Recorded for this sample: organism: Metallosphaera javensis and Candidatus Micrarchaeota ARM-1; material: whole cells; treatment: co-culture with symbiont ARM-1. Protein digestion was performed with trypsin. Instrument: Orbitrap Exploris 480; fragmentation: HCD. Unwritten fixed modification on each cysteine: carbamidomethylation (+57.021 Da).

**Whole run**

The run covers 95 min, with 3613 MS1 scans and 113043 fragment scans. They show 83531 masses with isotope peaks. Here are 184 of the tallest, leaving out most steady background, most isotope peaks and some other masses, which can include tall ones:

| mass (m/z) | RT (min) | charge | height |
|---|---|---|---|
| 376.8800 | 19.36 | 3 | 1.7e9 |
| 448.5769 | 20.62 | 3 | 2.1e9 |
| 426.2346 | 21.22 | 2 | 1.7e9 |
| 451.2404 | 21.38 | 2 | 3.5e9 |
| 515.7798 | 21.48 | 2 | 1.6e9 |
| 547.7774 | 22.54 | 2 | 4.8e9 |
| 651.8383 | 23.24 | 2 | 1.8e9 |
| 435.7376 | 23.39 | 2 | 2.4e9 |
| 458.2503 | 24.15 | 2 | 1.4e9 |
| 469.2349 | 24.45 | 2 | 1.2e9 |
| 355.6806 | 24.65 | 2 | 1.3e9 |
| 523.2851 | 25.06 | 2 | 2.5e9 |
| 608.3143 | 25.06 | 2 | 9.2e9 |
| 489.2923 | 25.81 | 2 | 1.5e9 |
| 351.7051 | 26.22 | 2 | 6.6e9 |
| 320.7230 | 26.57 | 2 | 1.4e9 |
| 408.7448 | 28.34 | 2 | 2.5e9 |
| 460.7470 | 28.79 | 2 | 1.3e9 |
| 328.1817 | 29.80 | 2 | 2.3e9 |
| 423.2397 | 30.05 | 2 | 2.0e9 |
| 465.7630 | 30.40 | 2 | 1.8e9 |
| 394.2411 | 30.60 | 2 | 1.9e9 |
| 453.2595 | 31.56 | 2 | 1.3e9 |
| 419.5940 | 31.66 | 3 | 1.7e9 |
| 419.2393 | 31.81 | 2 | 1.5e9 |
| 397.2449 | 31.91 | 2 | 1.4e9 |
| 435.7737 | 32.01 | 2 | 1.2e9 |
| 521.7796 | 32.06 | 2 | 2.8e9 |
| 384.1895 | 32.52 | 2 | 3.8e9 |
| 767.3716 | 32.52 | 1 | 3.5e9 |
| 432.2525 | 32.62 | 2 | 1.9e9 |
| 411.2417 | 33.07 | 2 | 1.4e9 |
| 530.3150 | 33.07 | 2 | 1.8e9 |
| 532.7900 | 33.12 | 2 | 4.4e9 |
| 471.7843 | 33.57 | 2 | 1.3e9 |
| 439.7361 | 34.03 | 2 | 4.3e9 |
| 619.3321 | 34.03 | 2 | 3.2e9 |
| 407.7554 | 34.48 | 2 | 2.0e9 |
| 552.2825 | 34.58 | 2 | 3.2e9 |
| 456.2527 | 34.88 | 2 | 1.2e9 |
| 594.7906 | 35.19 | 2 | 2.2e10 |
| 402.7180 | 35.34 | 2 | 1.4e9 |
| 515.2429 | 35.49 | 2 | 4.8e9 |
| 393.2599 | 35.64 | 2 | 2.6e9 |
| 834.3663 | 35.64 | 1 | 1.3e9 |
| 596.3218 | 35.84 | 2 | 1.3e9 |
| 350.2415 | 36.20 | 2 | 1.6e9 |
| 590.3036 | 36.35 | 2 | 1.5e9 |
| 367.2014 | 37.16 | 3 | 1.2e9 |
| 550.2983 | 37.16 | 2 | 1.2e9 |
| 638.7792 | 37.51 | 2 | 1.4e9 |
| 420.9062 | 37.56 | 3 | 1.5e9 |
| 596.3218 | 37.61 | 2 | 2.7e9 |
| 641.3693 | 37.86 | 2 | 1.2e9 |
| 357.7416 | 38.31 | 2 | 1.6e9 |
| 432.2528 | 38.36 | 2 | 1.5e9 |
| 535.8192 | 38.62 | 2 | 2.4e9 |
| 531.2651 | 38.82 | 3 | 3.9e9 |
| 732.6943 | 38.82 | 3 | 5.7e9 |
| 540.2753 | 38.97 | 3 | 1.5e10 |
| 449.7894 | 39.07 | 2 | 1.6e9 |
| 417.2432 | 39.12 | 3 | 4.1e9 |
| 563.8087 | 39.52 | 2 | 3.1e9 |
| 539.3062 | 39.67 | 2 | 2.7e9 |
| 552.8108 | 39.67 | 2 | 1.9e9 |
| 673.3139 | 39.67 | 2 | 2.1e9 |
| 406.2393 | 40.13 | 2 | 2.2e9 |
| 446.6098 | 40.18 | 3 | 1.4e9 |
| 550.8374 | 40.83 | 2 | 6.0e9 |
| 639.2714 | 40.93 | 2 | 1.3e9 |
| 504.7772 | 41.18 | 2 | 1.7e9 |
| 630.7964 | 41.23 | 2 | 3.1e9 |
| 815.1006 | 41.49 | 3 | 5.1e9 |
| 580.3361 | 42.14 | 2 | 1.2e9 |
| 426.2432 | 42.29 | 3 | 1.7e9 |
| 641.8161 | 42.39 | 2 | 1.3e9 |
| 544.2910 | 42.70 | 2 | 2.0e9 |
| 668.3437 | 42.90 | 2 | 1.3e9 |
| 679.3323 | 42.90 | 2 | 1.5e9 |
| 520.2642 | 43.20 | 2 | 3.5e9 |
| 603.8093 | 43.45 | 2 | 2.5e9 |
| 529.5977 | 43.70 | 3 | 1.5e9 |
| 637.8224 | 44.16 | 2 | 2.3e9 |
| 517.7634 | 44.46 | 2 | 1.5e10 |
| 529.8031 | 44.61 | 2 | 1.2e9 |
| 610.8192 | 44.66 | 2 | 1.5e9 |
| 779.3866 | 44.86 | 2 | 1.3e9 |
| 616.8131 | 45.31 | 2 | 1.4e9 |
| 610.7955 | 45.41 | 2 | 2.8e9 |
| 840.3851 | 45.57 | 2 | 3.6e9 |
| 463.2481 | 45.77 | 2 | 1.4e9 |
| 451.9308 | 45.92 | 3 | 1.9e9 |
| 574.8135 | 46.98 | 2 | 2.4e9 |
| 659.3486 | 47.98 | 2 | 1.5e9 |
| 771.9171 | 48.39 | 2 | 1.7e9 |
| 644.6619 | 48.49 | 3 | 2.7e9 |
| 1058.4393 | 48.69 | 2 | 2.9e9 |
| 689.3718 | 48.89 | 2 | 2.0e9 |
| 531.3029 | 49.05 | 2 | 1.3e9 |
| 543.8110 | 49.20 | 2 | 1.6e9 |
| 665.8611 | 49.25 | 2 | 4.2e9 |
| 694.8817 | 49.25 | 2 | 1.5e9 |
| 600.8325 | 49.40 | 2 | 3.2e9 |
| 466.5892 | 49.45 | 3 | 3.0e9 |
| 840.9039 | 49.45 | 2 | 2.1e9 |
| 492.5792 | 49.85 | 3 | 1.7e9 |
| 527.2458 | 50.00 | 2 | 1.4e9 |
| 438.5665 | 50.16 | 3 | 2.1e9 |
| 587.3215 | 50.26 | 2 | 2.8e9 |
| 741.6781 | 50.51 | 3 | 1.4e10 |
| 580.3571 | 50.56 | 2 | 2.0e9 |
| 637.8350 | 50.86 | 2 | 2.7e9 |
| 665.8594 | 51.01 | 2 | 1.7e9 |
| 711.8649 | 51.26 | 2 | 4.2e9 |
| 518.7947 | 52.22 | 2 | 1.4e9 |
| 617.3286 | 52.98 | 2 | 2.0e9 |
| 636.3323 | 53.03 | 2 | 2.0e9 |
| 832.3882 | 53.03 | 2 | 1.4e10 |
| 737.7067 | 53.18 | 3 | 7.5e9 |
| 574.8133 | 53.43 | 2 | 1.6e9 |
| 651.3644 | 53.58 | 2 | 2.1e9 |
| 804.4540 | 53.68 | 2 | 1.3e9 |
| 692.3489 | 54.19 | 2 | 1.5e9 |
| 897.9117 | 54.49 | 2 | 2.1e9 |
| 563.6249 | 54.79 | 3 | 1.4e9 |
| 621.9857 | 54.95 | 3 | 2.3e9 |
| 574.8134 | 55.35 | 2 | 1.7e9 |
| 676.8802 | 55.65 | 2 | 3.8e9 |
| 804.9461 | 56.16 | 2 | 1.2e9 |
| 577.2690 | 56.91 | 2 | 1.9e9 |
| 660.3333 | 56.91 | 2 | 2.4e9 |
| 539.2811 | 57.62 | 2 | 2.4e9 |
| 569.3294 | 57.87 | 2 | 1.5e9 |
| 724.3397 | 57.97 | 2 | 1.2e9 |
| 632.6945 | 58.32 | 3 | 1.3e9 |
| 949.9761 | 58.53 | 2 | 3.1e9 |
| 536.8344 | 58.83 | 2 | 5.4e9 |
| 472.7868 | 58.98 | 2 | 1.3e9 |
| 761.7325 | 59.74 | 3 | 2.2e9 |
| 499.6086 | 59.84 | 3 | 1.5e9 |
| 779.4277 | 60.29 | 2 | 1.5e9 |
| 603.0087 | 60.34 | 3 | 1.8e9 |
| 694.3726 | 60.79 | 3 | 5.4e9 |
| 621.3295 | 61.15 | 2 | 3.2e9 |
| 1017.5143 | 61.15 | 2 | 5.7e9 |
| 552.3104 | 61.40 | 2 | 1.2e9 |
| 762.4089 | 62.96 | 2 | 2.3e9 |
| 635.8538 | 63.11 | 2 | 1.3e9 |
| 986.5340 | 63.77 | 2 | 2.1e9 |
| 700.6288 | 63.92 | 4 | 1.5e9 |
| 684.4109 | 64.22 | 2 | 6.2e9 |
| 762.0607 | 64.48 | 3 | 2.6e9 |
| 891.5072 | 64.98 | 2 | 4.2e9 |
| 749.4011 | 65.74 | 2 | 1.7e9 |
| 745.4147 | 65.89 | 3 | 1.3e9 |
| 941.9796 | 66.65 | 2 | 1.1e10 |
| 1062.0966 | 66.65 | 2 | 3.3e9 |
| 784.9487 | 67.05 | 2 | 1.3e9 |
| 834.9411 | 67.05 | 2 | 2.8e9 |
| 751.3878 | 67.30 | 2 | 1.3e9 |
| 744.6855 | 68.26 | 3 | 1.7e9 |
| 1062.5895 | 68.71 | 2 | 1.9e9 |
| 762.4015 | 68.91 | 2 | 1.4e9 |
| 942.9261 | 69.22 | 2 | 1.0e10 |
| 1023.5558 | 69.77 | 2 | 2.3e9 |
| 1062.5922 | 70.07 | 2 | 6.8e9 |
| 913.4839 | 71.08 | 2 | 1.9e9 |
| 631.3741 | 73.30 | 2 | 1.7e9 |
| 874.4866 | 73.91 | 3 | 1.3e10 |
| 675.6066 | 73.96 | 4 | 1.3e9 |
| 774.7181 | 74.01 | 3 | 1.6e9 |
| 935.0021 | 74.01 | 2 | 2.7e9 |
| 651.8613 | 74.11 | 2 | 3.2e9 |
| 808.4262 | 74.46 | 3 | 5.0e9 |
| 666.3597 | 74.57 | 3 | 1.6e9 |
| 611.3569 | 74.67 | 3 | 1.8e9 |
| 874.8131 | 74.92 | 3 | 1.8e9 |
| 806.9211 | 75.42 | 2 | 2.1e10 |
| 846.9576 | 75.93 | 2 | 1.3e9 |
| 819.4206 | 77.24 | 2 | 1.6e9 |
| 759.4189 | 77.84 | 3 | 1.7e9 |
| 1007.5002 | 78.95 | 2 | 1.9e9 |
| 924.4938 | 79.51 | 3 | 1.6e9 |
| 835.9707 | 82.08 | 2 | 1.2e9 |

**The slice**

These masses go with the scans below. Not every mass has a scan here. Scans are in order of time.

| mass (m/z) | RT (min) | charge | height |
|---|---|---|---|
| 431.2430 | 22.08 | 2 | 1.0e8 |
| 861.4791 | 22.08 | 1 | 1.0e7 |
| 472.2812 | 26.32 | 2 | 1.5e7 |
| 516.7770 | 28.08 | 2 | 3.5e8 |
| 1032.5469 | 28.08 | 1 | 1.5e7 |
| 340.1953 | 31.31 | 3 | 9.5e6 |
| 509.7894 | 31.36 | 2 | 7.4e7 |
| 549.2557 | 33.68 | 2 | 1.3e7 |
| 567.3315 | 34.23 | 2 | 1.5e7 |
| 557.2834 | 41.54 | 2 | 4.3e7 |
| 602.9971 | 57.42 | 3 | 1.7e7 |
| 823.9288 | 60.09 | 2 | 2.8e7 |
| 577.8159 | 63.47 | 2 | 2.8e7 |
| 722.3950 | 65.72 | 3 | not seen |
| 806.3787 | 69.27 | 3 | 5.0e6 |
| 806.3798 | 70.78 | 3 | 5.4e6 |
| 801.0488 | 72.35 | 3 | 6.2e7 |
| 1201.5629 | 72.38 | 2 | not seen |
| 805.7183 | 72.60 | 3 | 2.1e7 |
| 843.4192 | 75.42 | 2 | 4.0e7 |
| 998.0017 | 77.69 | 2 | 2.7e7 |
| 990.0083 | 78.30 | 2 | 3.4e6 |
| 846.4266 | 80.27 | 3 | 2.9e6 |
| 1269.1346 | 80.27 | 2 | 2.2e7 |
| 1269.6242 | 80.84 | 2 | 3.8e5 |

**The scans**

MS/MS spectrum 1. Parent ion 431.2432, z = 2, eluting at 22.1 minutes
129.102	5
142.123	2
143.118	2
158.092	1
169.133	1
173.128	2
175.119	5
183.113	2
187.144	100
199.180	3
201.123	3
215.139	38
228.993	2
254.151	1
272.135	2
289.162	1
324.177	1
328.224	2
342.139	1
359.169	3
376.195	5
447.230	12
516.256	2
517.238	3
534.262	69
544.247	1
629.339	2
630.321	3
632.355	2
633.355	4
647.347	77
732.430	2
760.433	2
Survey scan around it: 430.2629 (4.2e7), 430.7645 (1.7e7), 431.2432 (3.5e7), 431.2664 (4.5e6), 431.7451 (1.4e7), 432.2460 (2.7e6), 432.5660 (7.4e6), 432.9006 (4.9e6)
Best match: TLISASNR
Estimated probability: 99%
Fragment ions:
m/z 175.12: y1+
m/z 289.16: y2+
m/z 376.20: y3+
m/z 447.23: y4+
m/z 534.26: y5+
m/z 647.35: y6+
m/z 324.18: y6++
m/z 760.43: y7+
m/z 215.14: b2+
m/z 328.22: b3+
m/z 158.09: y1-NH3+
m/z 272.14: y2-NH3+
m/z 359.17: y3-NH3+
m/z 516.26: y5-H2O+
m/z 517.24: y5-NH3+
m/z 629.34: y6-H2O+
m/z 630.32: y6-NH3+
m/z 187.14: a2+
m/z 173.13: IS-CO internal
m/z 183.11: IS-H2O internal
m/z 201.12: IS internal

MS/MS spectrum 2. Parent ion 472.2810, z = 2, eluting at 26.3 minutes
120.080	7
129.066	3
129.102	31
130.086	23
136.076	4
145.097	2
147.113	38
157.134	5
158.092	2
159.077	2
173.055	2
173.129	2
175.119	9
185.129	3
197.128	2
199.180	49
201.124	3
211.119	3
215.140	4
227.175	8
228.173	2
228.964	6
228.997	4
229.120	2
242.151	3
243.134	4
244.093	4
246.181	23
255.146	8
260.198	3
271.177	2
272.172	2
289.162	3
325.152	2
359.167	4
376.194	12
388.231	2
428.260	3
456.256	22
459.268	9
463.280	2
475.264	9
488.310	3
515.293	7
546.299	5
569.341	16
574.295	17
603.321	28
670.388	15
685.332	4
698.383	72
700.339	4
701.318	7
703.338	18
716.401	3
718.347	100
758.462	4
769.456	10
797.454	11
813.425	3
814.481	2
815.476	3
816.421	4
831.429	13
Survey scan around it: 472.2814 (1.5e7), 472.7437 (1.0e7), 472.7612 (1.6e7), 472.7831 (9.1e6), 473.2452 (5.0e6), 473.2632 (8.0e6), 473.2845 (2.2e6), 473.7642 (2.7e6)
Best match: ARLDIEVK
Estimated probability: 60%
Other contenders: other (confidence 40%)
Fragment ions:
m/z 147.11: y1+
m/z 246.18: y2+
m/z 488.31: y4+
m/z 456.26: b4+
m/z 569.34: b5+
m/z 698.38: b6+
m/z 797.45: b7+
m/z 129.10: y1-H2O+
m/z 130.09: y1-NH3+
m/z 228.17: y2-H2O+
m/z 211.12: b2-NH3+
m/z 428.26: a4+
m/z 670.39: a6+
m/z 769.46: a7+
m/z 463.28: prec-H2O++

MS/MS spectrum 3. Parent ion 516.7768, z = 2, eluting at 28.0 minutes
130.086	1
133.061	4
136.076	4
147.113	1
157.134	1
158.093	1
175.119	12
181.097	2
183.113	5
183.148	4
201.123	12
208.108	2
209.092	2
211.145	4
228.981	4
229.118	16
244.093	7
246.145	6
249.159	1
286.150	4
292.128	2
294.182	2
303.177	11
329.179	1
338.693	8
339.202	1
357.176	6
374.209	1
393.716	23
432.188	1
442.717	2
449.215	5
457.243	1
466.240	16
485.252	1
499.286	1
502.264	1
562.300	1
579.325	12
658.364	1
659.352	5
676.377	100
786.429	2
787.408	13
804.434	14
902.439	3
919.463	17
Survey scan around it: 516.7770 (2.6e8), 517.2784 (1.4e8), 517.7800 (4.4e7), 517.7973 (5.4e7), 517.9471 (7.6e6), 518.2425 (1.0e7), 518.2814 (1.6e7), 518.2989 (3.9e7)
Best match: LDQPLYQR
Estimated probability: 99%
Fragment ions:
m/z 175.12: y1+
m/z 303.18: y2+
m/z 466.24: y3+
m/z 579.33: y4+
m/z 676.38: y5+
m/z 338.69: y5++
m/z 804.43: y6+
m/z 919.46: y7+
m/z 229.12: b2+
m/z 357.18: b3+
m/z 158.09: y1-NH3+
m/z 286.15: y2-NH3+
m/z 449.22: y3-NH3+
m/z 562.30: y4-NH3+
m/z 659.35: y5-NH3+
m/z 787.41: y6-NH3+
m/z 902.44: y7-NH3+
m/z 201.12: a2+
m/z 329.18: a3+
m/z 183.15: PL-CO internal
m/z 211.15: PL internal
m/z 244.09: DQ internal
m/z 292.13: YQ internal
m/z 339.20: QPL internal
m/z 374.21: PLY internal
m/z 502.26: QPLY internal
m/z 136.08: Y immonium

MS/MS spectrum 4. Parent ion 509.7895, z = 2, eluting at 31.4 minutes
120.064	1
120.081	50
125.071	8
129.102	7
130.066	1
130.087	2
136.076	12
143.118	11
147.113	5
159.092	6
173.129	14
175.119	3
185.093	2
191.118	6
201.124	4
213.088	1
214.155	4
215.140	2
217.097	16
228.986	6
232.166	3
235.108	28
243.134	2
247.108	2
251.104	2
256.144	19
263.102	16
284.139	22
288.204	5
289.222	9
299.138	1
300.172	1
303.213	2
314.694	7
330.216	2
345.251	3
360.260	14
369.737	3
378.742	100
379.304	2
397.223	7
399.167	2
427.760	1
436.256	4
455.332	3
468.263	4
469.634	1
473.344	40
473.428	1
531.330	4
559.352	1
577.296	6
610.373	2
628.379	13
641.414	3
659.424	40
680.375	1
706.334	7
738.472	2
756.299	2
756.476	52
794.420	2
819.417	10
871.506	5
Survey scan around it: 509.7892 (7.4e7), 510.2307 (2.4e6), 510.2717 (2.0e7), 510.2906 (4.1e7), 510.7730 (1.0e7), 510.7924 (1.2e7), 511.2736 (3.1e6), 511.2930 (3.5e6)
Best match: FDPWLAK(+14.02)K
Estimated probability: 90%
Fragment ions:
m/z 147.11: y1+
m/z 289.22: y2+
m/z 360.26: y3+
m/z 473.34: y4+
m/z 659.42: y5+
m/z 330.22: y5++
m/z 756.48: y6+
m/z 378.74: y6++
m/z 871.51: y7+
m/z 436.26: y7++
m/z 263.10: b2+
m/z 129.10: y1-H2O+
m/z 130.09: y1-NH3+
m/z 455.33: y4-H2O+
m/z 235.11: a2+
m/z 185.09: DP-CO internal
m/z 213.09: DP internal
m/z 214.16: AK(+14.02) internal
m/z 256.14: PW-CO internal
m/z 284.14: PW internal
m/z 300.17: WL internal
m/z 397.22: PWL internal
m/z 399.17: DPW internal
m/z 468.26: PWLA internal
m/z 610.37: PWLAK(+14.02) internal
m/z 120.08: F immonium
m/z 159.09: W immonium

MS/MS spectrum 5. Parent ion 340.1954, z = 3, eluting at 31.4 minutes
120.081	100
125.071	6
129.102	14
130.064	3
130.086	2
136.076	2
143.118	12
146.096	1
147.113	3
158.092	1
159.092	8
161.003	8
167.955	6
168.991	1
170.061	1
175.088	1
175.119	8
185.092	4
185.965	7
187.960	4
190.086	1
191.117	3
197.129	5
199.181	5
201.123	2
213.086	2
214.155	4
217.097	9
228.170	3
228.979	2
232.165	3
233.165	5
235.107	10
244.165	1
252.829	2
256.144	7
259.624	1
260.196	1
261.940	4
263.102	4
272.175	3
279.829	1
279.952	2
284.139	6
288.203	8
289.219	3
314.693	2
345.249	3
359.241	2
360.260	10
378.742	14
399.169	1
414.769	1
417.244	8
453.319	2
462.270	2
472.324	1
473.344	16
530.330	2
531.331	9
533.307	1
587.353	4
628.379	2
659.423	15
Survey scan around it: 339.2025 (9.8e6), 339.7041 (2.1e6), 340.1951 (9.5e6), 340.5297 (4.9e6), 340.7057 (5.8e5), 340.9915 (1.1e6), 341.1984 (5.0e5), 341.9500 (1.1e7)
Same neutral mass as scan 4, at another charge and at about the same time. The peaks in common include scan 4's b2+, y1+, y3+, y4+, y5+ and y6++.
Best match: FDPWLAK(+14.02)K
Estimated probability: 90%
Fragment ions:
m/z 147.11: y1+
m/z 360.26: y3+
m/z 473.34: y4+
m/z 659.42: y5+
m/z 378.74: y6++
m/z 252.83: y6+++
m/z 263.10: b2+
m/z 129.10: y1-H2O+
m/z 130.09: y1-NH3+
m/z 235.11: a2+
m/z 185.09: DP-CO internal
m/z 213.09: DP internal
m/z 214.16: AK(+14.02) internal
m/z 256.14: PW-CO internal
m/z 284.14: PW internal
m/z 399.17: DPW internal
m/z 120.08: F immonium
m/z 159.09: W immonium

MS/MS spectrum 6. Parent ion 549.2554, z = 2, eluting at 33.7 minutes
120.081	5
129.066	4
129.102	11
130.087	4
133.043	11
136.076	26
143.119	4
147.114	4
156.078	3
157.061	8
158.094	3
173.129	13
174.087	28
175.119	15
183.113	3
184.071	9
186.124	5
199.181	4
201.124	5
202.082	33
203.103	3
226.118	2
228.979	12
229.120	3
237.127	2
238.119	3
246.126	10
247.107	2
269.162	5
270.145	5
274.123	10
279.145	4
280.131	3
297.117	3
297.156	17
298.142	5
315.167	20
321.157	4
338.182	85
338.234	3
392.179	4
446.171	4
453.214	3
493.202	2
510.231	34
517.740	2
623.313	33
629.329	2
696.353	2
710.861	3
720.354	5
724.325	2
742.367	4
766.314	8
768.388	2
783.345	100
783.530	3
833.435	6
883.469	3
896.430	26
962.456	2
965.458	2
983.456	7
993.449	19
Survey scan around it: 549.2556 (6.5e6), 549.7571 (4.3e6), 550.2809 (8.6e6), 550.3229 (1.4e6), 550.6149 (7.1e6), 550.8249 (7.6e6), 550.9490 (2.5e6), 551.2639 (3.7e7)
Best match: NSICIGDYR
Estimated probability: 99%
Fragment ions:
m/z 175.12: y1+
m/z 338.18: y2+
m/z 453.21: y3+
m/z 510.23: y4+
m/z 623.31: y5+
m/z 783.35: y6+
m/z 392.18: y6++
m/z 896.43: y7+
m/z 983.46: y8+
m/z 202.08: b2+
m/z 315.17: b3+
m/z 158.09: y1-NH3+
m/z 321.16: y2-NH3+
m/z 493.20: y4-NH3+
m/z 247.11: y4-NH3++
m/z 766.31: y6-NH3+
m/z 965.46: y8-H2O+
m/z 184.07: b2-H2O+
m/z 297.16: b3-H2O+
m/z 298.14: b3-NH3+
m/z 174.09: a2+
m/z 173.13: SI-CO internal
m/z 183.11: SI-H2O internal
m/z 201.12: SI internal
m/z 246.13: IC-CO internal
m/z 274.12: IC internal
m/z 446.17: CIGD internal
m/z 133.04: C(cam) immonium
m/z 136.08: Y immonium

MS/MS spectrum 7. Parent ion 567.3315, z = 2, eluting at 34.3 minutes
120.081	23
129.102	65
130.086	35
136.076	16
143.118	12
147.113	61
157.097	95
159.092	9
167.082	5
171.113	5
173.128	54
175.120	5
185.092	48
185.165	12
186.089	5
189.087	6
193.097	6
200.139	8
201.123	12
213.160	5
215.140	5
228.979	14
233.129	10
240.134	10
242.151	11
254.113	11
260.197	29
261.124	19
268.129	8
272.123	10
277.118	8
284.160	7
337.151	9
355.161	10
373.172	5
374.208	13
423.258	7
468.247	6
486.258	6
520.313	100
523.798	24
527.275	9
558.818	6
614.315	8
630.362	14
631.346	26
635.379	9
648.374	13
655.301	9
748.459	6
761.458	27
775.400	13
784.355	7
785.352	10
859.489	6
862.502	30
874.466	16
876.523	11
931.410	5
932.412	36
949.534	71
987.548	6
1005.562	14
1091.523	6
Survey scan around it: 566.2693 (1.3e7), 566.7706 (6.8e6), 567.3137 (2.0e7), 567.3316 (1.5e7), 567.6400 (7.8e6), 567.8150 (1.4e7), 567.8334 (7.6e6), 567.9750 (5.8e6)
Best match: KEQLFEVIK
Estimated probability: 99%
Fragment ions:
m/z 147.11: y1+
m/z 260.20: y2+
m/z 635.38: y5+
m/z 748.46: y6+
m/z 876.52: y7+
m/z 1005.56: y8+
m/z 775.40: b6+
m/z 874.47: b7+
m/z 987.55: b8+
m/z 129.10: y1-H2O+
m/z 130.09: y1-NH3+
m/z 859.49: y7-NH3+
m/z 240.13: b2-H2O+
m/z 558.82: prec-NH3++
m/z 120.08: F immonium

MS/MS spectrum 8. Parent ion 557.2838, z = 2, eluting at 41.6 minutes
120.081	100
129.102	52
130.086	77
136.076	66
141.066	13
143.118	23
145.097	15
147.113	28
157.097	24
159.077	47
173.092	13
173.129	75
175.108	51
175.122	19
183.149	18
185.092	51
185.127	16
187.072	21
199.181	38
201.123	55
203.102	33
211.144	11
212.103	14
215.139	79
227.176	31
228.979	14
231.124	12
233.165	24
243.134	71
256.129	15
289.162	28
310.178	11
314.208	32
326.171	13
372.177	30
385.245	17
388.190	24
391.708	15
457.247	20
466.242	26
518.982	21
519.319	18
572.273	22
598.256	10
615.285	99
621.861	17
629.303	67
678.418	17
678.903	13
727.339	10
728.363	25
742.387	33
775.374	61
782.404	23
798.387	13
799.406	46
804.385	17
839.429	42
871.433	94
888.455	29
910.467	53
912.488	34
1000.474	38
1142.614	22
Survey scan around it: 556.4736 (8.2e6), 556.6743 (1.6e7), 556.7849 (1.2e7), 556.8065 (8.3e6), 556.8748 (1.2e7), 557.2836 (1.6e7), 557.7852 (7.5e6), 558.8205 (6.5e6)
Best match: IEEIYFSGR
Estimated probability: 99%
Fragment ions:
m/z 175.12: y1+
m/z 466.24: y4+
m/z 629.30: y5+
m/z 742.39: y6+
m/z 871.43: y7+
m/z 1000.47: y8+
m/z 243.13: b2+
m/z 372.18: b3+
m/z 215.14: a2+
m/z 120.08: F immonium
m/z 136.08: Y immonium

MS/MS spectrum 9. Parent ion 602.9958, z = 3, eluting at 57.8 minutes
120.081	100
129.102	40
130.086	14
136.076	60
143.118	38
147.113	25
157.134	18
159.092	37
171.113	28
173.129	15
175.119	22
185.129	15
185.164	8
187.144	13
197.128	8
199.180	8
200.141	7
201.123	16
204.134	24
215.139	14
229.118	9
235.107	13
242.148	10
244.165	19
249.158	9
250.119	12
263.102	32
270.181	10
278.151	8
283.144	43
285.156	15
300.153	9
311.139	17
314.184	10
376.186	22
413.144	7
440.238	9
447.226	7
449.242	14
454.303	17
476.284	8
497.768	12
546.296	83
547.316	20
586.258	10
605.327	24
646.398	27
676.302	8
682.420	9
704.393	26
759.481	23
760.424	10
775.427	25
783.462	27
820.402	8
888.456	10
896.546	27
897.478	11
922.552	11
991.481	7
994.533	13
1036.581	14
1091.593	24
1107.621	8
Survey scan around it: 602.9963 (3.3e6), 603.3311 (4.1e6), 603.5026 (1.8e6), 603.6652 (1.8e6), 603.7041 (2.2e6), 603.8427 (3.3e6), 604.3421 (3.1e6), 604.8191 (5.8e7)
Best match: FDLAIGVPPHTGADVIGK
Estimated probability: 99%
Fragment ions:
m/z 147.11: y1+
m/z 204.13: y2+
m/z 760.42: y8+
m/z 897.48: y9+
m/z 449.24: y9++
m/z 994.53: y10+
m/z 497.77: y10++
m/z 1091.59: y11+
m/z 546.30: y11++
m/z 263.10: b2+
m/z 376.19: b3+
m/z 447.23: b4+
m/z 129.10: y1-H2O+
m/z 130.09: y1-NH3+
m/z 440.24: y9-H2O++
m/z 235.11: a2+
m/z 242.15: AIG internal
m/z 270.18: IGV internal
m/z 300.15: DLA internal
m/z 120.08: F immonium
Probable co-eluting peptide: VANYLVGIVMK [z=2] - b2+ 171.11, y2+ 278.15, b3+ 285.16, y6+ 646.40, y7+ 759.48, y9+ 1036.58, y10+ 1107.62

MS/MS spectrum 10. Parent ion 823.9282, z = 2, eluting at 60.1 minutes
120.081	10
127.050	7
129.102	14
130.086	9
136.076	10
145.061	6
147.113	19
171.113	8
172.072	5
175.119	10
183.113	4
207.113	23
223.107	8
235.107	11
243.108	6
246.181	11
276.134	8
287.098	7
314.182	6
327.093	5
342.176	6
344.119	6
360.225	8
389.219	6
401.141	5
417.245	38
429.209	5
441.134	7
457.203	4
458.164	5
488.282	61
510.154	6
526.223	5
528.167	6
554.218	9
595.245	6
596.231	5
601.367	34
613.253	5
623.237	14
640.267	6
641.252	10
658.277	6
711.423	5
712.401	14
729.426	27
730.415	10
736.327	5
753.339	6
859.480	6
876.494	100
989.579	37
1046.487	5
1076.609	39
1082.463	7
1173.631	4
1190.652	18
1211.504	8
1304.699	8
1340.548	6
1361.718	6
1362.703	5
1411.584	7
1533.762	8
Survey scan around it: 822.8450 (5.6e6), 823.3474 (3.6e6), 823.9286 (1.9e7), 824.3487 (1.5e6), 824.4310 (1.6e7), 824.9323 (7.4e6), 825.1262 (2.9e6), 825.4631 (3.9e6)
Best match: no peptide assigned

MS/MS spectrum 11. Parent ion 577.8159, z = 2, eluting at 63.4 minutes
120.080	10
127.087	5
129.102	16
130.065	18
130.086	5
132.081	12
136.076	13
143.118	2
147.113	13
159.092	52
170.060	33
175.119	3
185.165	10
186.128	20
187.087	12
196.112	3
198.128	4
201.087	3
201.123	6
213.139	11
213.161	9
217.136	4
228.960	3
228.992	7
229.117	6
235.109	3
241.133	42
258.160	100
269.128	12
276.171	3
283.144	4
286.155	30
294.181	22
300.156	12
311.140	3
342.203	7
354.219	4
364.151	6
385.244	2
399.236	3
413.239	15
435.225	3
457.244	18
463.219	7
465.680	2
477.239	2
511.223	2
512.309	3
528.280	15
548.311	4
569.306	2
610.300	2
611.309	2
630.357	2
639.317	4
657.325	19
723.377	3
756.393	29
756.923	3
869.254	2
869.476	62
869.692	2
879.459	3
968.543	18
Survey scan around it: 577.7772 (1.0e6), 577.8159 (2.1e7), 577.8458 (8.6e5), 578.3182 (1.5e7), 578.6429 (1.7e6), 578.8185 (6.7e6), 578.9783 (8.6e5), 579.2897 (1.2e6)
Best match: WVIVEAYFK
Estimated probability: 99%
Fragment ions:
m/z 147.11: y1+
m/z 294.18: y2+
m/z 457.24: y3+
m/z 528.28: y4+
m/z 657.33: y5+
m/z 756.39: y6+
m/z 869.48: y7+
m/z 968.54: y8+
m/z 286.16: b2+
m/z 399.24: b3+
m/z 129.10: y1-H2O+
m/z 130.09: y1-NH3+
m/z 276.17: y2-H2O+
m/z 639.32: y5-H2O+
m/z 258.16: a2+
m/z 569.31: prec-NH3++
m/z 185.17: VI-CO internal
m/z 201.09: EA internal
m/z 201.12: VE-CO internal
m/z 213.16: VI internal
m/z 229.12: VE internal
m/z 235.11: AY internal
m/z 283.14: YF-CO internal
m/z 300.16: VEA internal
m/z 311.14: YF internal
m/z 342.20: IVE internal
m/z 364.15: EAY internal
m/z 413.24: IVEA internal
m/z 463.22: VEAY internal
m/z 120.08: F immonium
m/z 136.08: Y immonium
m/z 159.09: W immonium

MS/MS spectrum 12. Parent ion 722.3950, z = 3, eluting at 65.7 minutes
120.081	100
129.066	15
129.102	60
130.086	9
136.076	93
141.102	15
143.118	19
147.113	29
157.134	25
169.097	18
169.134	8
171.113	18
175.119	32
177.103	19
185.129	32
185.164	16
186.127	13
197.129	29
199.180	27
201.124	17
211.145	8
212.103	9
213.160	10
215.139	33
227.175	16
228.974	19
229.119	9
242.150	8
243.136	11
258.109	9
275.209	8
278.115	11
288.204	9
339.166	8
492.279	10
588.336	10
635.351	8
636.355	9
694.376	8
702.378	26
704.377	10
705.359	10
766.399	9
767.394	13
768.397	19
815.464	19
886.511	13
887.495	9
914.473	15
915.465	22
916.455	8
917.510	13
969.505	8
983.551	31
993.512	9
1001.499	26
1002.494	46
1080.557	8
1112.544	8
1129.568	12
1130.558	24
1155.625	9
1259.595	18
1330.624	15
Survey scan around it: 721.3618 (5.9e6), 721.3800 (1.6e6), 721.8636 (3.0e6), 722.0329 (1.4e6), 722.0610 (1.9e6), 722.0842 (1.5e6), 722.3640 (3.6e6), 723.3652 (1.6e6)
Best match: LALDKGFTAYTPALGLDELR isolated at M+1
Estimated probability: 90%
Fragment ions:
m/z 175.12: y1+
m/z 288.20: y2+
m/z 702.38: y6+
m/z 815.46: y7+
m/z 983.55: y9+
m/z 492.28: y9++
m/z 185.13: b2+
m/z 917.51: b9+
m/z 157.13: a2+
m/z 242.15: ALG internal
m/z 120.08: F immonium
m/z 136.08: Y immonium

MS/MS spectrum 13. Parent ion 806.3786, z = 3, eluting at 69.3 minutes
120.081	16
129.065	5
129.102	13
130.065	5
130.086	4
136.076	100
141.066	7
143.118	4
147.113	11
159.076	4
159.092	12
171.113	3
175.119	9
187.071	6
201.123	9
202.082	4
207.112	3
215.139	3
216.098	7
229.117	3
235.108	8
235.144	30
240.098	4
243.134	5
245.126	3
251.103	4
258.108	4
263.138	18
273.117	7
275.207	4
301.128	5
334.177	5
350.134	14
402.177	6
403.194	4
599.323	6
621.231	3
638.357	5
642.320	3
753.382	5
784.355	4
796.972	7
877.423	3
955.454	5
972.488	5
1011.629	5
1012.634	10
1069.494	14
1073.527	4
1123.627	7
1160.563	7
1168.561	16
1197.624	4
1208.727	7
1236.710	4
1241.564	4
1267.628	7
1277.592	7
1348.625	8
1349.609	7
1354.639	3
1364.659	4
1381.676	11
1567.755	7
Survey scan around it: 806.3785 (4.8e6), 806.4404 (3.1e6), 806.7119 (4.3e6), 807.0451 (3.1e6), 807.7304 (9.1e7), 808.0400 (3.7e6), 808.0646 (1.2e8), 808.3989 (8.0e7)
Best match: ADYVTNWWNVVNW(+15.99)DYAEKK
Estimated probability: 90%
Fragment ions:
m/z 147.11: y1+
m/z 275.21: y2+
m/z 638.36: y5+
m/z 753.38: y6+
m/z 955.45: y7+
m/z 1069.49: y8+
m/z 1168.56: y9+
m/z 1267.63: y10+
m/z 1381.68: y11+
m/z 1567.76: y12+
m/z 877.42: y13++
m/z 187.07: b2+
m/z 350.13: b3+
m/z 1348.63: b11+
m/z 129.10: y1-H2O+
m/z 130.09: y1-NH3+
m/z 1364.66: y11-NH3+
m/z 159.08: a2+
m/z 201.12: VT internal
m/z 207.11: YA-CO internal
m/z 216.10: TN internal
m/z 235.11: YA internal
m/z 235.14: YV-CO internal
m/z 263.14: YV internal
m/z 301.13: NW internal
m/z 402.18: TNW internal
m/z 136.08: Y immonium
m/z 159.09: W immonium

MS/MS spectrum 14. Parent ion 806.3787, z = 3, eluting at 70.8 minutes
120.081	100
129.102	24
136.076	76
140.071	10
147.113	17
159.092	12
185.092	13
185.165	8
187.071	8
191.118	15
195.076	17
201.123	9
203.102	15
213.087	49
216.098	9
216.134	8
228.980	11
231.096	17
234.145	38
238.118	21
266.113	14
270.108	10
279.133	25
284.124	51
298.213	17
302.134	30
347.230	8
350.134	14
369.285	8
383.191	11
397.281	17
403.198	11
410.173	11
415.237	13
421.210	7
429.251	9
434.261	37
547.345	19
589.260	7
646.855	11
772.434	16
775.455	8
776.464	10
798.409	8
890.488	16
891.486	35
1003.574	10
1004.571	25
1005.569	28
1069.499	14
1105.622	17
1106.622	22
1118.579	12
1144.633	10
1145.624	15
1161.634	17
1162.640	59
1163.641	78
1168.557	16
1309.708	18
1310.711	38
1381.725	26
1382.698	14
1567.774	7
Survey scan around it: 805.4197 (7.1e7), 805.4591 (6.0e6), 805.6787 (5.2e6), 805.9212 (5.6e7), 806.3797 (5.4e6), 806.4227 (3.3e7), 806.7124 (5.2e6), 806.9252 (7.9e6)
Best match: ADYVTNWWNVVNW(+15.99)DYAEKK
Estimated probability: 35%
Other contenders: other (confidence 65%)
Fragment ions:
m/z 147.11: y1+
m/z 1069.50: y8+
m/z 1168.56: y9+
m/z 1567.77: y12+
m/z 187.07: b2+
m/z 350.13: b3+
m/z 129.10: y1-H2O+
m/z 136.08: Y immonium
m/z 159.09: W immonium

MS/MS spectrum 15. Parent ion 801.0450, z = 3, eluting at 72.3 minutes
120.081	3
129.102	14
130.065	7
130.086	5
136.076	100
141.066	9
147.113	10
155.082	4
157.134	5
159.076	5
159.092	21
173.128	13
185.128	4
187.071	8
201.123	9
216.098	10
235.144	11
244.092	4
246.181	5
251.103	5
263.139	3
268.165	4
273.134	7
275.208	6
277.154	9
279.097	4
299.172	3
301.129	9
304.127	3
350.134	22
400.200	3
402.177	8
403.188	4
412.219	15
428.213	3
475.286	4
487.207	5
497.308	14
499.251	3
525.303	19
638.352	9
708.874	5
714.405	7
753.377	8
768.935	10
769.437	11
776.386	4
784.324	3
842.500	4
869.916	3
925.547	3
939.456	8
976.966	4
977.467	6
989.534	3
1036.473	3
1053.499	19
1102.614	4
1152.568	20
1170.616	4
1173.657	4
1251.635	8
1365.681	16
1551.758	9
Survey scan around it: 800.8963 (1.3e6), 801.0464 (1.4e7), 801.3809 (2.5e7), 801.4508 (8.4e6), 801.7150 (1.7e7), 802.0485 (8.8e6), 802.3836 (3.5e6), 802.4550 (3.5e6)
Compared with scan 13, this peptide measures about 16.00 Da lighter. Recurring here: scan 13's b2+, b3+, y1+, y2+, y5+ and y6+. Shifted by that mass: scan 13's y7+ to 939.46, y8+ to 1053.50, y9+ to 1152.57, y10+ to 1251.64, y11+ to 1365.68.
Best match: ADYVTNWWNVVNWDYAEKK
Estimated probability: 99%
Fragment ions:
m/z 147.11: y1+
m/z 275.21: y2+
m/z 475.29: y4+
m/z 638.35: y5+
m/z 753.38: y6+
m/z 939.46: y7+
m/z 1053.50: y8+
m/z 1152.57: y9+
m/z 1251.64: y10+
m/z 1365.68: y11+
m/z 1551.76: y12+
m/z 776.39: y12++
m/z 976.97: y15++
m/z 187.07: b2+
m/z 350.13: b3+
m/z 129.10: y1-H2O+
m/z 130.09: y1-NH3+
m/z 159.08: a2+
m/z 173.13: VT-CO internal
m/z 201.12: VT internal
m/z 216.10: TN internal
m/z 235.14: YV-CO internal
m/z 251.10: DY-CO internal
m/z 263.14: YV internal
m/z 273.13: NW-CO internal
m/z 279.10: DY internal
m/z 301.13: NW internal
m/z 400.20: WNV internal
m/z 402.18: TNW internal
m/z 487.21: NWW internal
m/z 136.08: Y immonium
m/z 159.09: W immonium
m/z 977.47: y15++ 13C

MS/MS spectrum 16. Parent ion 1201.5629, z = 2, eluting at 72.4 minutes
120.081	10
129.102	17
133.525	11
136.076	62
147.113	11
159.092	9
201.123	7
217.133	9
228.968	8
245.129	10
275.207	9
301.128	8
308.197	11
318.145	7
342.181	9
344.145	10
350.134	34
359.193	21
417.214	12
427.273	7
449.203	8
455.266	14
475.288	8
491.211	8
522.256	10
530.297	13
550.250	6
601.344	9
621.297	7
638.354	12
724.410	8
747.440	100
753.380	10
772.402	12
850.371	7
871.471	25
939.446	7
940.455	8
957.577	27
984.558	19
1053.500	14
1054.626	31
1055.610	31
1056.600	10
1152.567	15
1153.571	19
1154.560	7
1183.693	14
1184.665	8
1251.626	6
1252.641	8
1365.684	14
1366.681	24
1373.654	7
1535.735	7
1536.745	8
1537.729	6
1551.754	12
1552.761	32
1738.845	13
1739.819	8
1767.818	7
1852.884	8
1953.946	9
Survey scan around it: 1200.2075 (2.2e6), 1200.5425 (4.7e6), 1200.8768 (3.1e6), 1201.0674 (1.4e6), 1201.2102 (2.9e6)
Relative to scan 15, this peptide measures about 1.00 Da heavier. The peaks in common include that scan's y2+, y4+, y5+, y6+, y7+, y8+, y9+ and y10+. Shifted by that mass: that scan's y11+ to 1366.68, y12+ to 1552.76.
Best match: ADYVTNWWN(+0.98)VVNWDYAEKK
Estimated probability: 55%
Other contenders: ADYVTNWWNVVNWDYAEKK isolated at M+1 (confidence 35%)
Either deamidation, or the instrument picked a heavier isotope.
Fragment ions for the first candidate:
m/z 147.11: y1+
m/z 275.21: y2+
m/z 475.29: y4+
m/z 638.35: y5+
m/z 753.38: y6+
m/z 939.45: y7+
m/z 1053.50: y8+
m/z 1152.57: y9+
m/z 1251.63: y10+
m/z 1366.68: y11+
m/z 1552.76: y12+
m/z 1738.85: y13+
m/z 1852.88: y14+
m/z 1953.95: y15+
m/z 350.13: b3+
m/z 449.20: b4+
m/z 550.25: b5+
m/z 850.37: b7+
m/z 129.10: y1-H2O+
m/z 1535.74: y12-NH3+
m/z 522.26: a5+
m/z 136.08: Y immonium
m/z 159.09: W immonium
m/z 940.46: y7+ 13C
m/z 1153.57: y9+ 13C
m/z 1536.75: y12-NH3+ 13C

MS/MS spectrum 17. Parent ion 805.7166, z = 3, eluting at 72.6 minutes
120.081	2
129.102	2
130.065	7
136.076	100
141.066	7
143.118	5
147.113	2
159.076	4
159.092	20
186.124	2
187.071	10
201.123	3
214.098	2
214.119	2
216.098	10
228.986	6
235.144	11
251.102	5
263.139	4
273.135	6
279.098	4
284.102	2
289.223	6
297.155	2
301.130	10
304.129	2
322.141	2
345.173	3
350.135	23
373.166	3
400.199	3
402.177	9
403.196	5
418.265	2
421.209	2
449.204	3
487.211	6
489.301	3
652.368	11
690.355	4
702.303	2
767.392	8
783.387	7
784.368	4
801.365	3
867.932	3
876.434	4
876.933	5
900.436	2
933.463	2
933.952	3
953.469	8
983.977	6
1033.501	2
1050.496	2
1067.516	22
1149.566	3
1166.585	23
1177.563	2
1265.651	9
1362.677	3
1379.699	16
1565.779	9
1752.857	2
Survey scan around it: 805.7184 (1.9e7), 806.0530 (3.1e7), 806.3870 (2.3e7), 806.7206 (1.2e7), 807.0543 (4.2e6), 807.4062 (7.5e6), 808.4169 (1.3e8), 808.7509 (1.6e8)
Compared with scan 15, this peptide measures about 14.01 Da heavier. Recurring here: scan 15's b2+, b3+ and y1+. Shifted by that mass: that scan's y2+ to 289.22, y4+ to 489.30, y5+ to 652.37, y6+ to 767.39, y7+ to 953.47.
Best match: ADYVTNWWNVVNWDYAEK(+14.02)K
Estimated probability: 90%
Fragment ions:
m/z 147.11: y1+
m/z 289.22: y2+
m/z 418.27: y3+
m/z 489.30: y4+
m/z 652.37: y5+
m/z 767.39: y6+
m/z 953.47: y7+
m/z 1067.52: y8+
m/z 1166.59: y9+
m/z 1265.65: y10+
m/z 1379.70: y11+
m/z 690.36: y11++
m/z 1565.78: y12+
m/z 783.39: y12++
m/z 876.43: y13++
m/z 933.46: y14++
m/z 983.98: y15++
m/z 1033.50: y16++
m/z 187.07: b2+
m/z 350.14: b3+
m/z 449.20: b4+
m/z 129.10: y1-H2O+
m/z 201.12: y3-NH3++
m/z 1050.50: y8-NH3+
m/z 1149.57: y9-NH3+
m/z 1362.68: y11-NH3+
m/z 159.08: a2+
m/z 322.14: a3+
m/z 421.21: a4+
m/z 186.12: NV-CO internal
m/z 214.12: NV internal
m/z 216.10: TN internal
m/z 235.14: YV-CO internal
m/z 251.10: DY-CO internal
m/z 263.14: YV internal
m/z 273.14: NW-CO internal
m/z 279.10: DY internal
m/z 301.13: NW internal
m/z 345.17: WW-CO internal
m/z 373.17: WW internal
m/z 400.20: WNV internal
m/z 402.18: TNW internal
m/z 487.21: NWW internal
m/z 136.08: Y immonium
m/z 159.09: W immonium
m/z 876.93: y13++ 13C

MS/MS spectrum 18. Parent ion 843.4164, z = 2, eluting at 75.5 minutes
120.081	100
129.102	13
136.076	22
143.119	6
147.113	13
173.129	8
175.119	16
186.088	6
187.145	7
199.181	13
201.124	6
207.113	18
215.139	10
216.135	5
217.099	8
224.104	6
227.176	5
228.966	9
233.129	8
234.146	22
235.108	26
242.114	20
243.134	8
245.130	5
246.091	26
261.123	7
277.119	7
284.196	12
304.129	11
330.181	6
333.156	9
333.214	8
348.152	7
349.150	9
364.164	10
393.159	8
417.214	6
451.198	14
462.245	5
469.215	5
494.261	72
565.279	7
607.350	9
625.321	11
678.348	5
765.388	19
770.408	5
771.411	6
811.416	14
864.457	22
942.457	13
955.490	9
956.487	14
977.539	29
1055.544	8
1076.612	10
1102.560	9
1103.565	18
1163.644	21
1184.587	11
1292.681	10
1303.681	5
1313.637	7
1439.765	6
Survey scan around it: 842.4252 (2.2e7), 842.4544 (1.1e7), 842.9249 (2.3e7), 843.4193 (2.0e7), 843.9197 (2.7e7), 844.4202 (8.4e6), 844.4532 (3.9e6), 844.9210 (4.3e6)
Best match: ASTLEELMSVYESVK
Estimated probability: 90%
Fragment ions:
m/z 147.11: y1+
m/z 333.21: y3+
m/z 625.32: y5+
m/z 811.42: y7+
m/z 942.46: y8+
m/z 1055.54: y9+
m/z 1184.59: y10+
m/z 1313.64: y11+
m/z 129.10: y1-H2O+
m/z 242.11: b3-H2O+
m/z 136.08: Y immonium

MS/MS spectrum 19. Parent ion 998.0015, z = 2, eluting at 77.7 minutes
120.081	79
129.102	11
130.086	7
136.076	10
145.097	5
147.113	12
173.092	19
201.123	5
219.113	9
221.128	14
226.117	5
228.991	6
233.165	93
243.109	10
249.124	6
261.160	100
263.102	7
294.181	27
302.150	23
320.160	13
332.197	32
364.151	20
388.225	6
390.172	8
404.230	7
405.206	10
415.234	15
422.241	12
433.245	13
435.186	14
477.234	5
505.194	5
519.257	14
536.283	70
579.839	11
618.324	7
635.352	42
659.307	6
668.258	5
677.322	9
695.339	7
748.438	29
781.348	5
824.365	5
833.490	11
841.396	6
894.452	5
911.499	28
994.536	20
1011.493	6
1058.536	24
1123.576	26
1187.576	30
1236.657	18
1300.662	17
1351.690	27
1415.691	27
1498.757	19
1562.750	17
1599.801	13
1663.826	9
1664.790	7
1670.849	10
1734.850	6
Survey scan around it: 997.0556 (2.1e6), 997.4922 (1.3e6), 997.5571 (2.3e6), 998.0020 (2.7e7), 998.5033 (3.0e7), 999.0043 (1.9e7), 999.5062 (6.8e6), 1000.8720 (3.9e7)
Best match: LFATFDLEM(+15.99)YLVNQFK
Estimated probability: 99%
Fragment ions:
m/z 147.11: y1+
m/z 294.18: y2+
m/z 422.24: y3+
m/z 536.28: y4+
m/z 635.35: y5+
m/z 748.44: y6+
m/z 911.50: y7+
m/z 1058.54: y8+
m/z 1187.58: y9+
m/z 1300.66: y10+
m/z 1415.69: y11+
m/z 1562.75: y12+
m/z 1734.85: y14+
m/z 261.16: b2+
m/z 332.20: b3+
m/z 433.25: b4+
m/z 695.34: b6+
m/z 129.10: y1-H2O+
m/z 130.09: y1-NH3+
m/z 404.23: y3-H2O+
m/z 519.26: y4-NH3+
m/z 618.32: y5-NH3+
m/z 994.54: y8-CH4SO+
m/z 1123.58: y9-CH4SO+
m/z 1236.66: y10-CH4SO+
m/z 1351.69: y11-CH4SO+
m/z 1498.76: y12-CH4SO+
m/z 1599.80: y13-CH4SO+
m/z 1670.85: y14-CH4SO+
m/z 415.23: b4-H2O+
m/z 233.17: a2+
m/z 145.10: AT-CO internal
m/z 173.09: AT internal
m/z 219.11: FA internal
m/z 221.13: TF-CO internal
m/z 243.11: NQ internal
m/z 249.12: TF internal
m/z 263.10: FD internal
m/z 302.15: FAT-H2O internal
m/z 320.16: FAT internal
m/z 364.15: TFD internal
m/z 390.17: LEM(+15.99) internal
m/z 435.19: ATFD internal
m/z 477.23: TFDL internal
m/z 505.19: DLEM(+15.99) internal
m/z 120.08: F immonium
m/z 136.08: Y immonium

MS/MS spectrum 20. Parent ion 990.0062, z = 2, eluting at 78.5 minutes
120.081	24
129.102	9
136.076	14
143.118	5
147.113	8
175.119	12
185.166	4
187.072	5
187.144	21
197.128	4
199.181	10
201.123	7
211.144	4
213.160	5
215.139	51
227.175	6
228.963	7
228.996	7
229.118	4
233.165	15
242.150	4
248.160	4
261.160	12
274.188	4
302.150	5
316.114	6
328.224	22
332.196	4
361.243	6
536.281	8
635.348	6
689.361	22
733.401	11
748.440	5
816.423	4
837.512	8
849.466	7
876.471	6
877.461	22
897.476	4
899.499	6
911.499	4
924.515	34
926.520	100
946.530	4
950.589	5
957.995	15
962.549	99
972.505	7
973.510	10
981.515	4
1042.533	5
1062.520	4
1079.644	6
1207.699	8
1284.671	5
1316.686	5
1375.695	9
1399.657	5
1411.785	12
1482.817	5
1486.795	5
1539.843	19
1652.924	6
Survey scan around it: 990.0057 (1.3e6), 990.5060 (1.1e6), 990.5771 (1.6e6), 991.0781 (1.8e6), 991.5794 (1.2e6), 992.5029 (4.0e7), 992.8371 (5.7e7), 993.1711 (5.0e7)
Compared with scan 19, this peptide measures about 15.99 Da lighter. Shared peaks include that scan's b2+, b3+, y1+, y4+, y5+, y6+ and y7+. Shifted by that mass: that scan's y8+ to 1042.53, y10+ to 1284.67.
Best match: LFATFDLEMYLVNQFK
Estimated probability: 90%
Fragment ions:
m/z 147.11: y1+
m/z 536.28: y4+
m/z 635.35: y5+
m/z 748.44: y6+
m/z 911.50: y7+
m/z 1042.53: y8+
m/z 1284.67: y10+
m/z 261.16: b2+
m/z 332.20: b3+
m/z 129.10: y1-H2O+
m/z 233.17: a2+
m/z 120.08: F immonium
m/z 136.08: Y immonium

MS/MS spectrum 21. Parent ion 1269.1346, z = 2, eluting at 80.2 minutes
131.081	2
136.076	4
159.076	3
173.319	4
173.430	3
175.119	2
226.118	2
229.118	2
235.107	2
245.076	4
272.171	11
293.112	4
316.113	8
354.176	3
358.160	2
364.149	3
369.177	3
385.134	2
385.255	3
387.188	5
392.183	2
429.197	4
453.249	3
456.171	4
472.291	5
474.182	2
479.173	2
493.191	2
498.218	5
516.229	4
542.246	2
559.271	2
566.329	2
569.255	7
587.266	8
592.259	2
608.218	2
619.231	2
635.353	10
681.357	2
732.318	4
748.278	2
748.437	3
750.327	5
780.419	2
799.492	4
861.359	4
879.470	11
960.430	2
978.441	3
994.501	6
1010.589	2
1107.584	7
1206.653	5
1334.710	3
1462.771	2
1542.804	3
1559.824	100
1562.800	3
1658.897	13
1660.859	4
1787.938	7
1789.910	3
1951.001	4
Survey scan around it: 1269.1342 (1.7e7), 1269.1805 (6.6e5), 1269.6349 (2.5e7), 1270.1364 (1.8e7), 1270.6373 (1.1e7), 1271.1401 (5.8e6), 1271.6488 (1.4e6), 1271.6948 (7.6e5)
Best match: SALDEAYEVPQQVIDMIYSLPR
Estimated probability: 99%
Fragment ions:
m/z 175.12: y1+
m/z 272.17: y2+
m/z 385.26: y3+
m/z 472.29: y4+
m/z 635.35: y5+
m/z 748.44: y6+
m/z 879.47: y7+
m/z 994.50: y8+
m/z 1107.58: y9+
m/z 1206.65: y10+
m/z 1334.71: y11+
m/z 1462.77: y12+
m/z 1559.82: y13+
m/z 780.42: y13++
m/z 1658.90: y14+
m/z 1787.94: y15+
m/z 1951.00: y16+
m/z 159.08: b2+
m/z 387.19: b4+
m/z 516.23: b5+
m/z 587.27: b6+
m/z 750.33: b7+
m/z 978.44: b9+
m/z 1542.80: y13-NH3+
m/z 369.18: b4-H2O+
m/z 498.22: b5-H2O+
m/z 569.26: b6-H2O+
m/z 732.32: b7-H2O+
m/z 861.36: b8-H2O+
m/z 960.43: b9-H2O+
m/z 131.08: a2+
m/z 559.27: a6+
m/z 226.12: PQ internal
m/z 229.12: LD internal
m/z 235.11: AY internal
m/z 245.08: DE internal
m/z 293.11: YE internal
m/z 316.11: DEA internal
m/z 354.18: PQQ internal
m/z 358.16: LDE internal
m/z 364.15: EAY internal
m/z 392.18: YEV internal
m/z 429.20: ALDE internal
m/z 479.17: DEAY internal
m/z 493.19: EAYE internal
m/z 566.33: PQQVI internal
m/z 681.36: PQQVID internal
m/z 136.08: Y immonium

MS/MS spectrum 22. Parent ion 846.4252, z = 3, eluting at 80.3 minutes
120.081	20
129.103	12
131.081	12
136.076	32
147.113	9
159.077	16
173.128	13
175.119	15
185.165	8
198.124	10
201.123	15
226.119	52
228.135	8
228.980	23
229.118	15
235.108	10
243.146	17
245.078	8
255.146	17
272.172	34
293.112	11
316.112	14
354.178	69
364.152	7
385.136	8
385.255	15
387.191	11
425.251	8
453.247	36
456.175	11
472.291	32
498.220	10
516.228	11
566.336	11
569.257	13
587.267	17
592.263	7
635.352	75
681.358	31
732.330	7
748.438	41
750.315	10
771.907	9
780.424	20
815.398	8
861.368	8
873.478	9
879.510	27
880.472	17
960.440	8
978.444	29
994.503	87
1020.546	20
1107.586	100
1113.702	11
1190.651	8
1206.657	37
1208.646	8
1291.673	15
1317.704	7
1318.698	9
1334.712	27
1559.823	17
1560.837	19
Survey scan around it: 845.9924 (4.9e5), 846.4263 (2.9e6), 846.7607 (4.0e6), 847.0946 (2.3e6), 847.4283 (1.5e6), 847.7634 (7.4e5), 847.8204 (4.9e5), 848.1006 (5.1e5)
Same neutral mass as scan 21, at another charge and at about the same time. Shared peaks include that scan's y5+, y6+, y8+, y9+, y10+, y11+, y13+ and y13++.
Best match: SALDEAYEVPQQVIDMIYSLPR
Estimated probability: 99%
Fragment ions:
m/z 175.12: y1+
m/z 272.17: y2+
m/z 385.26: y3+
m/z 472.29: y4+
m/z 635.35: y5+
m/z 748.44: y6+
m/z 994.50: y8+
m/z 1107.59: y9+
m/z 1206.66: y10+
m/z 1334.71: y11+
m/z 1559.82: y13+
m/z 780.42: y13++
m/z 159.08: b2+
m/z 387.19: b4+
m/z 516.23: b5+
m/z 587.27: b6+
m/z 978.44: b9+
m/z 255.15: y2-NH3+
m/z 228.14: y4-NH3++
m/z 1317.70: y11-NH3+
m/z 771.91: y13-NH3++
m/z 498.22: b5-H2O+
m/z 569.26: b6-H2O+
m/z 732.33: b7-H2O+
m/z 861.37: b8-H2O+
m/z 960.44: b9-H2O+
m/z 131.08: a2+
m/z 173.13: SL-CO internal
m/z 198.12: PQ-CO internal
m/z 201.12: SL internal
m/z 226.12: PQ internal
m/z 229.12: LD internal
m/z 235.11: AY internal
m/z 245.08: DE internal
m/z 293.11: YE internal
m/z 316.11: DEA internal
m/z 354.18: PQQ internal
m/z 364.15: EAY internal
m/z 453.25: VPQQ internal
m/z 681.36: PQQVID internal
m/z 136.08: Y immonium
m/z 1318.70: y11-NH3+ 13C
m/z 1560.84: y13+ 13C

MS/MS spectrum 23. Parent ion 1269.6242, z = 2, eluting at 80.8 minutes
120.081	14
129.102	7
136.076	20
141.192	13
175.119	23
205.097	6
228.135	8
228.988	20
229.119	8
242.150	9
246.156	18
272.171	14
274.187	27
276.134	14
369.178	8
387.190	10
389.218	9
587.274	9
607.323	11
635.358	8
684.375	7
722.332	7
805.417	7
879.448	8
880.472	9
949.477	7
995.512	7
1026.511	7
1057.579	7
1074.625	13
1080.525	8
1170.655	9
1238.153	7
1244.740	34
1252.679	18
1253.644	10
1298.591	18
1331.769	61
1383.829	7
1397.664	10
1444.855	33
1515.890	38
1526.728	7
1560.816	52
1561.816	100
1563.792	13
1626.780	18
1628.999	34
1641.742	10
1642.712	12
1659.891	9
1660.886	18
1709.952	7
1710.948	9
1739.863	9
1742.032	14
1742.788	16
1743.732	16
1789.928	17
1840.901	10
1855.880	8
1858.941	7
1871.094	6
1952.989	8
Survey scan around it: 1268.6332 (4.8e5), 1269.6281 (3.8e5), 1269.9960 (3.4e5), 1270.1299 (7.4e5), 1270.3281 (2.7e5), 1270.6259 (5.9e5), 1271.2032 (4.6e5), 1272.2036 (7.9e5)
Best match: SALDEAYEVPQ(+0.98)QVIDMIYSLPR
Estimated probability: 30%
Other contenders: SALDEAYEVPQQ(+0.98)VIDMIYSLPR (confidence 25%); other (confidence 45%)
The fragments leave the site open.
Fragment ions for the first candidate:
m/z 175.12: y1+
m/z 272.17: y2+
m/z 635.36: y5+
m/z 1560.82: y13+
m/z 1659.89: y14+
m/z 387.19: b4+
m/z 587.27: b6+
m/z 369.18: b4-H2O+
m/z 1526.73: b14-H2O+
m/z 1641.74: b15-H2O+
m/z 136.08: Y immonium
m/z 1660.89: y14+ 13C

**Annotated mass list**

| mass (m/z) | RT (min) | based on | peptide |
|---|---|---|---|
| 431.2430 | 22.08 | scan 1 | TLISASNR |
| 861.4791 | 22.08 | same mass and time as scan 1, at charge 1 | TLISASNR |
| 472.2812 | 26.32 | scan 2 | ARLDIEVK (uncertain) |
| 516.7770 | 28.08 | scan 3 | LDQPLYQR |
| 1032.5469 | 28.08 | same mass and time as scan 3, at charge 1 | LDQPLYQR |
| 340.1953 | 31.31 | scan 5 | FDPWLAK(+14.02)K |
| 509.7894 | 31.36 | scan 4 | FDPWLAK(+14.02)K |
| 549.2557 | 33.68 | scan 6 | NSICIGDYR |
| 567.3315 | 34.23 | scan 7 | KEQLFEVIK |
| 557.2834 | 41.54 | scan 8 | IEEIYFSGR |
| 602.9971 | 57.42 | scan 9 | FDLAIGVPPHTGADVIGK |
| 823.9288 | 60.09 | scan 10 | unknown |
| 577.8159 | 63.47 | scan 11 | WVIVEAYFK |
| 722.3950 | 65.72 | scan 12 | LALDKGFTAYTPALGLDELR isolated at M+1 |
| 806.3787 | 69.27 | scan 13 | ADYVTNWWNVVNW(+15.99)DYAEKK |
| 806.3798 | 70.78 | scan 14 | ADYVTNWWNVVNW(+15.99)DYAEKK (only a guess) |
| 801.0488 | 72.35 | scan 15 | ADYVTNWWNVVNWDYAEKK |
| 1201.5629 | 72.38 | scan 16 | ADYVTNWWN(+0.98)VVNWDYAEKK (uncertain) |
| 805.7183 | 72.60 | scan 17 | ADYVTNWWNVVNWDYAEK(+14.02)K |
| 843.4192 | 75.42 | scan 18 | ASTLEELMSVYESVK |
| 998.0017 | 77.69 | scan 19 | LFATFDLEM(+15.99)YLVNQFK |
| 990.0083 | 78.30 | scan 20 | LFATFDLEMYLVNQFK |
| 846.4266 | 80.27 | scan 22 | SALDEAYEVPQQVIDMIYSLPR |
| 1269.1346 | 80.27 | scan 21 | SALDEAYEVPQQVIDMIYSLPR |
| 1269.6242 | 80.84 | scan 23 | SALDEAYEVPQ(+0.98)QVIDMIYSLPR (only a guess) |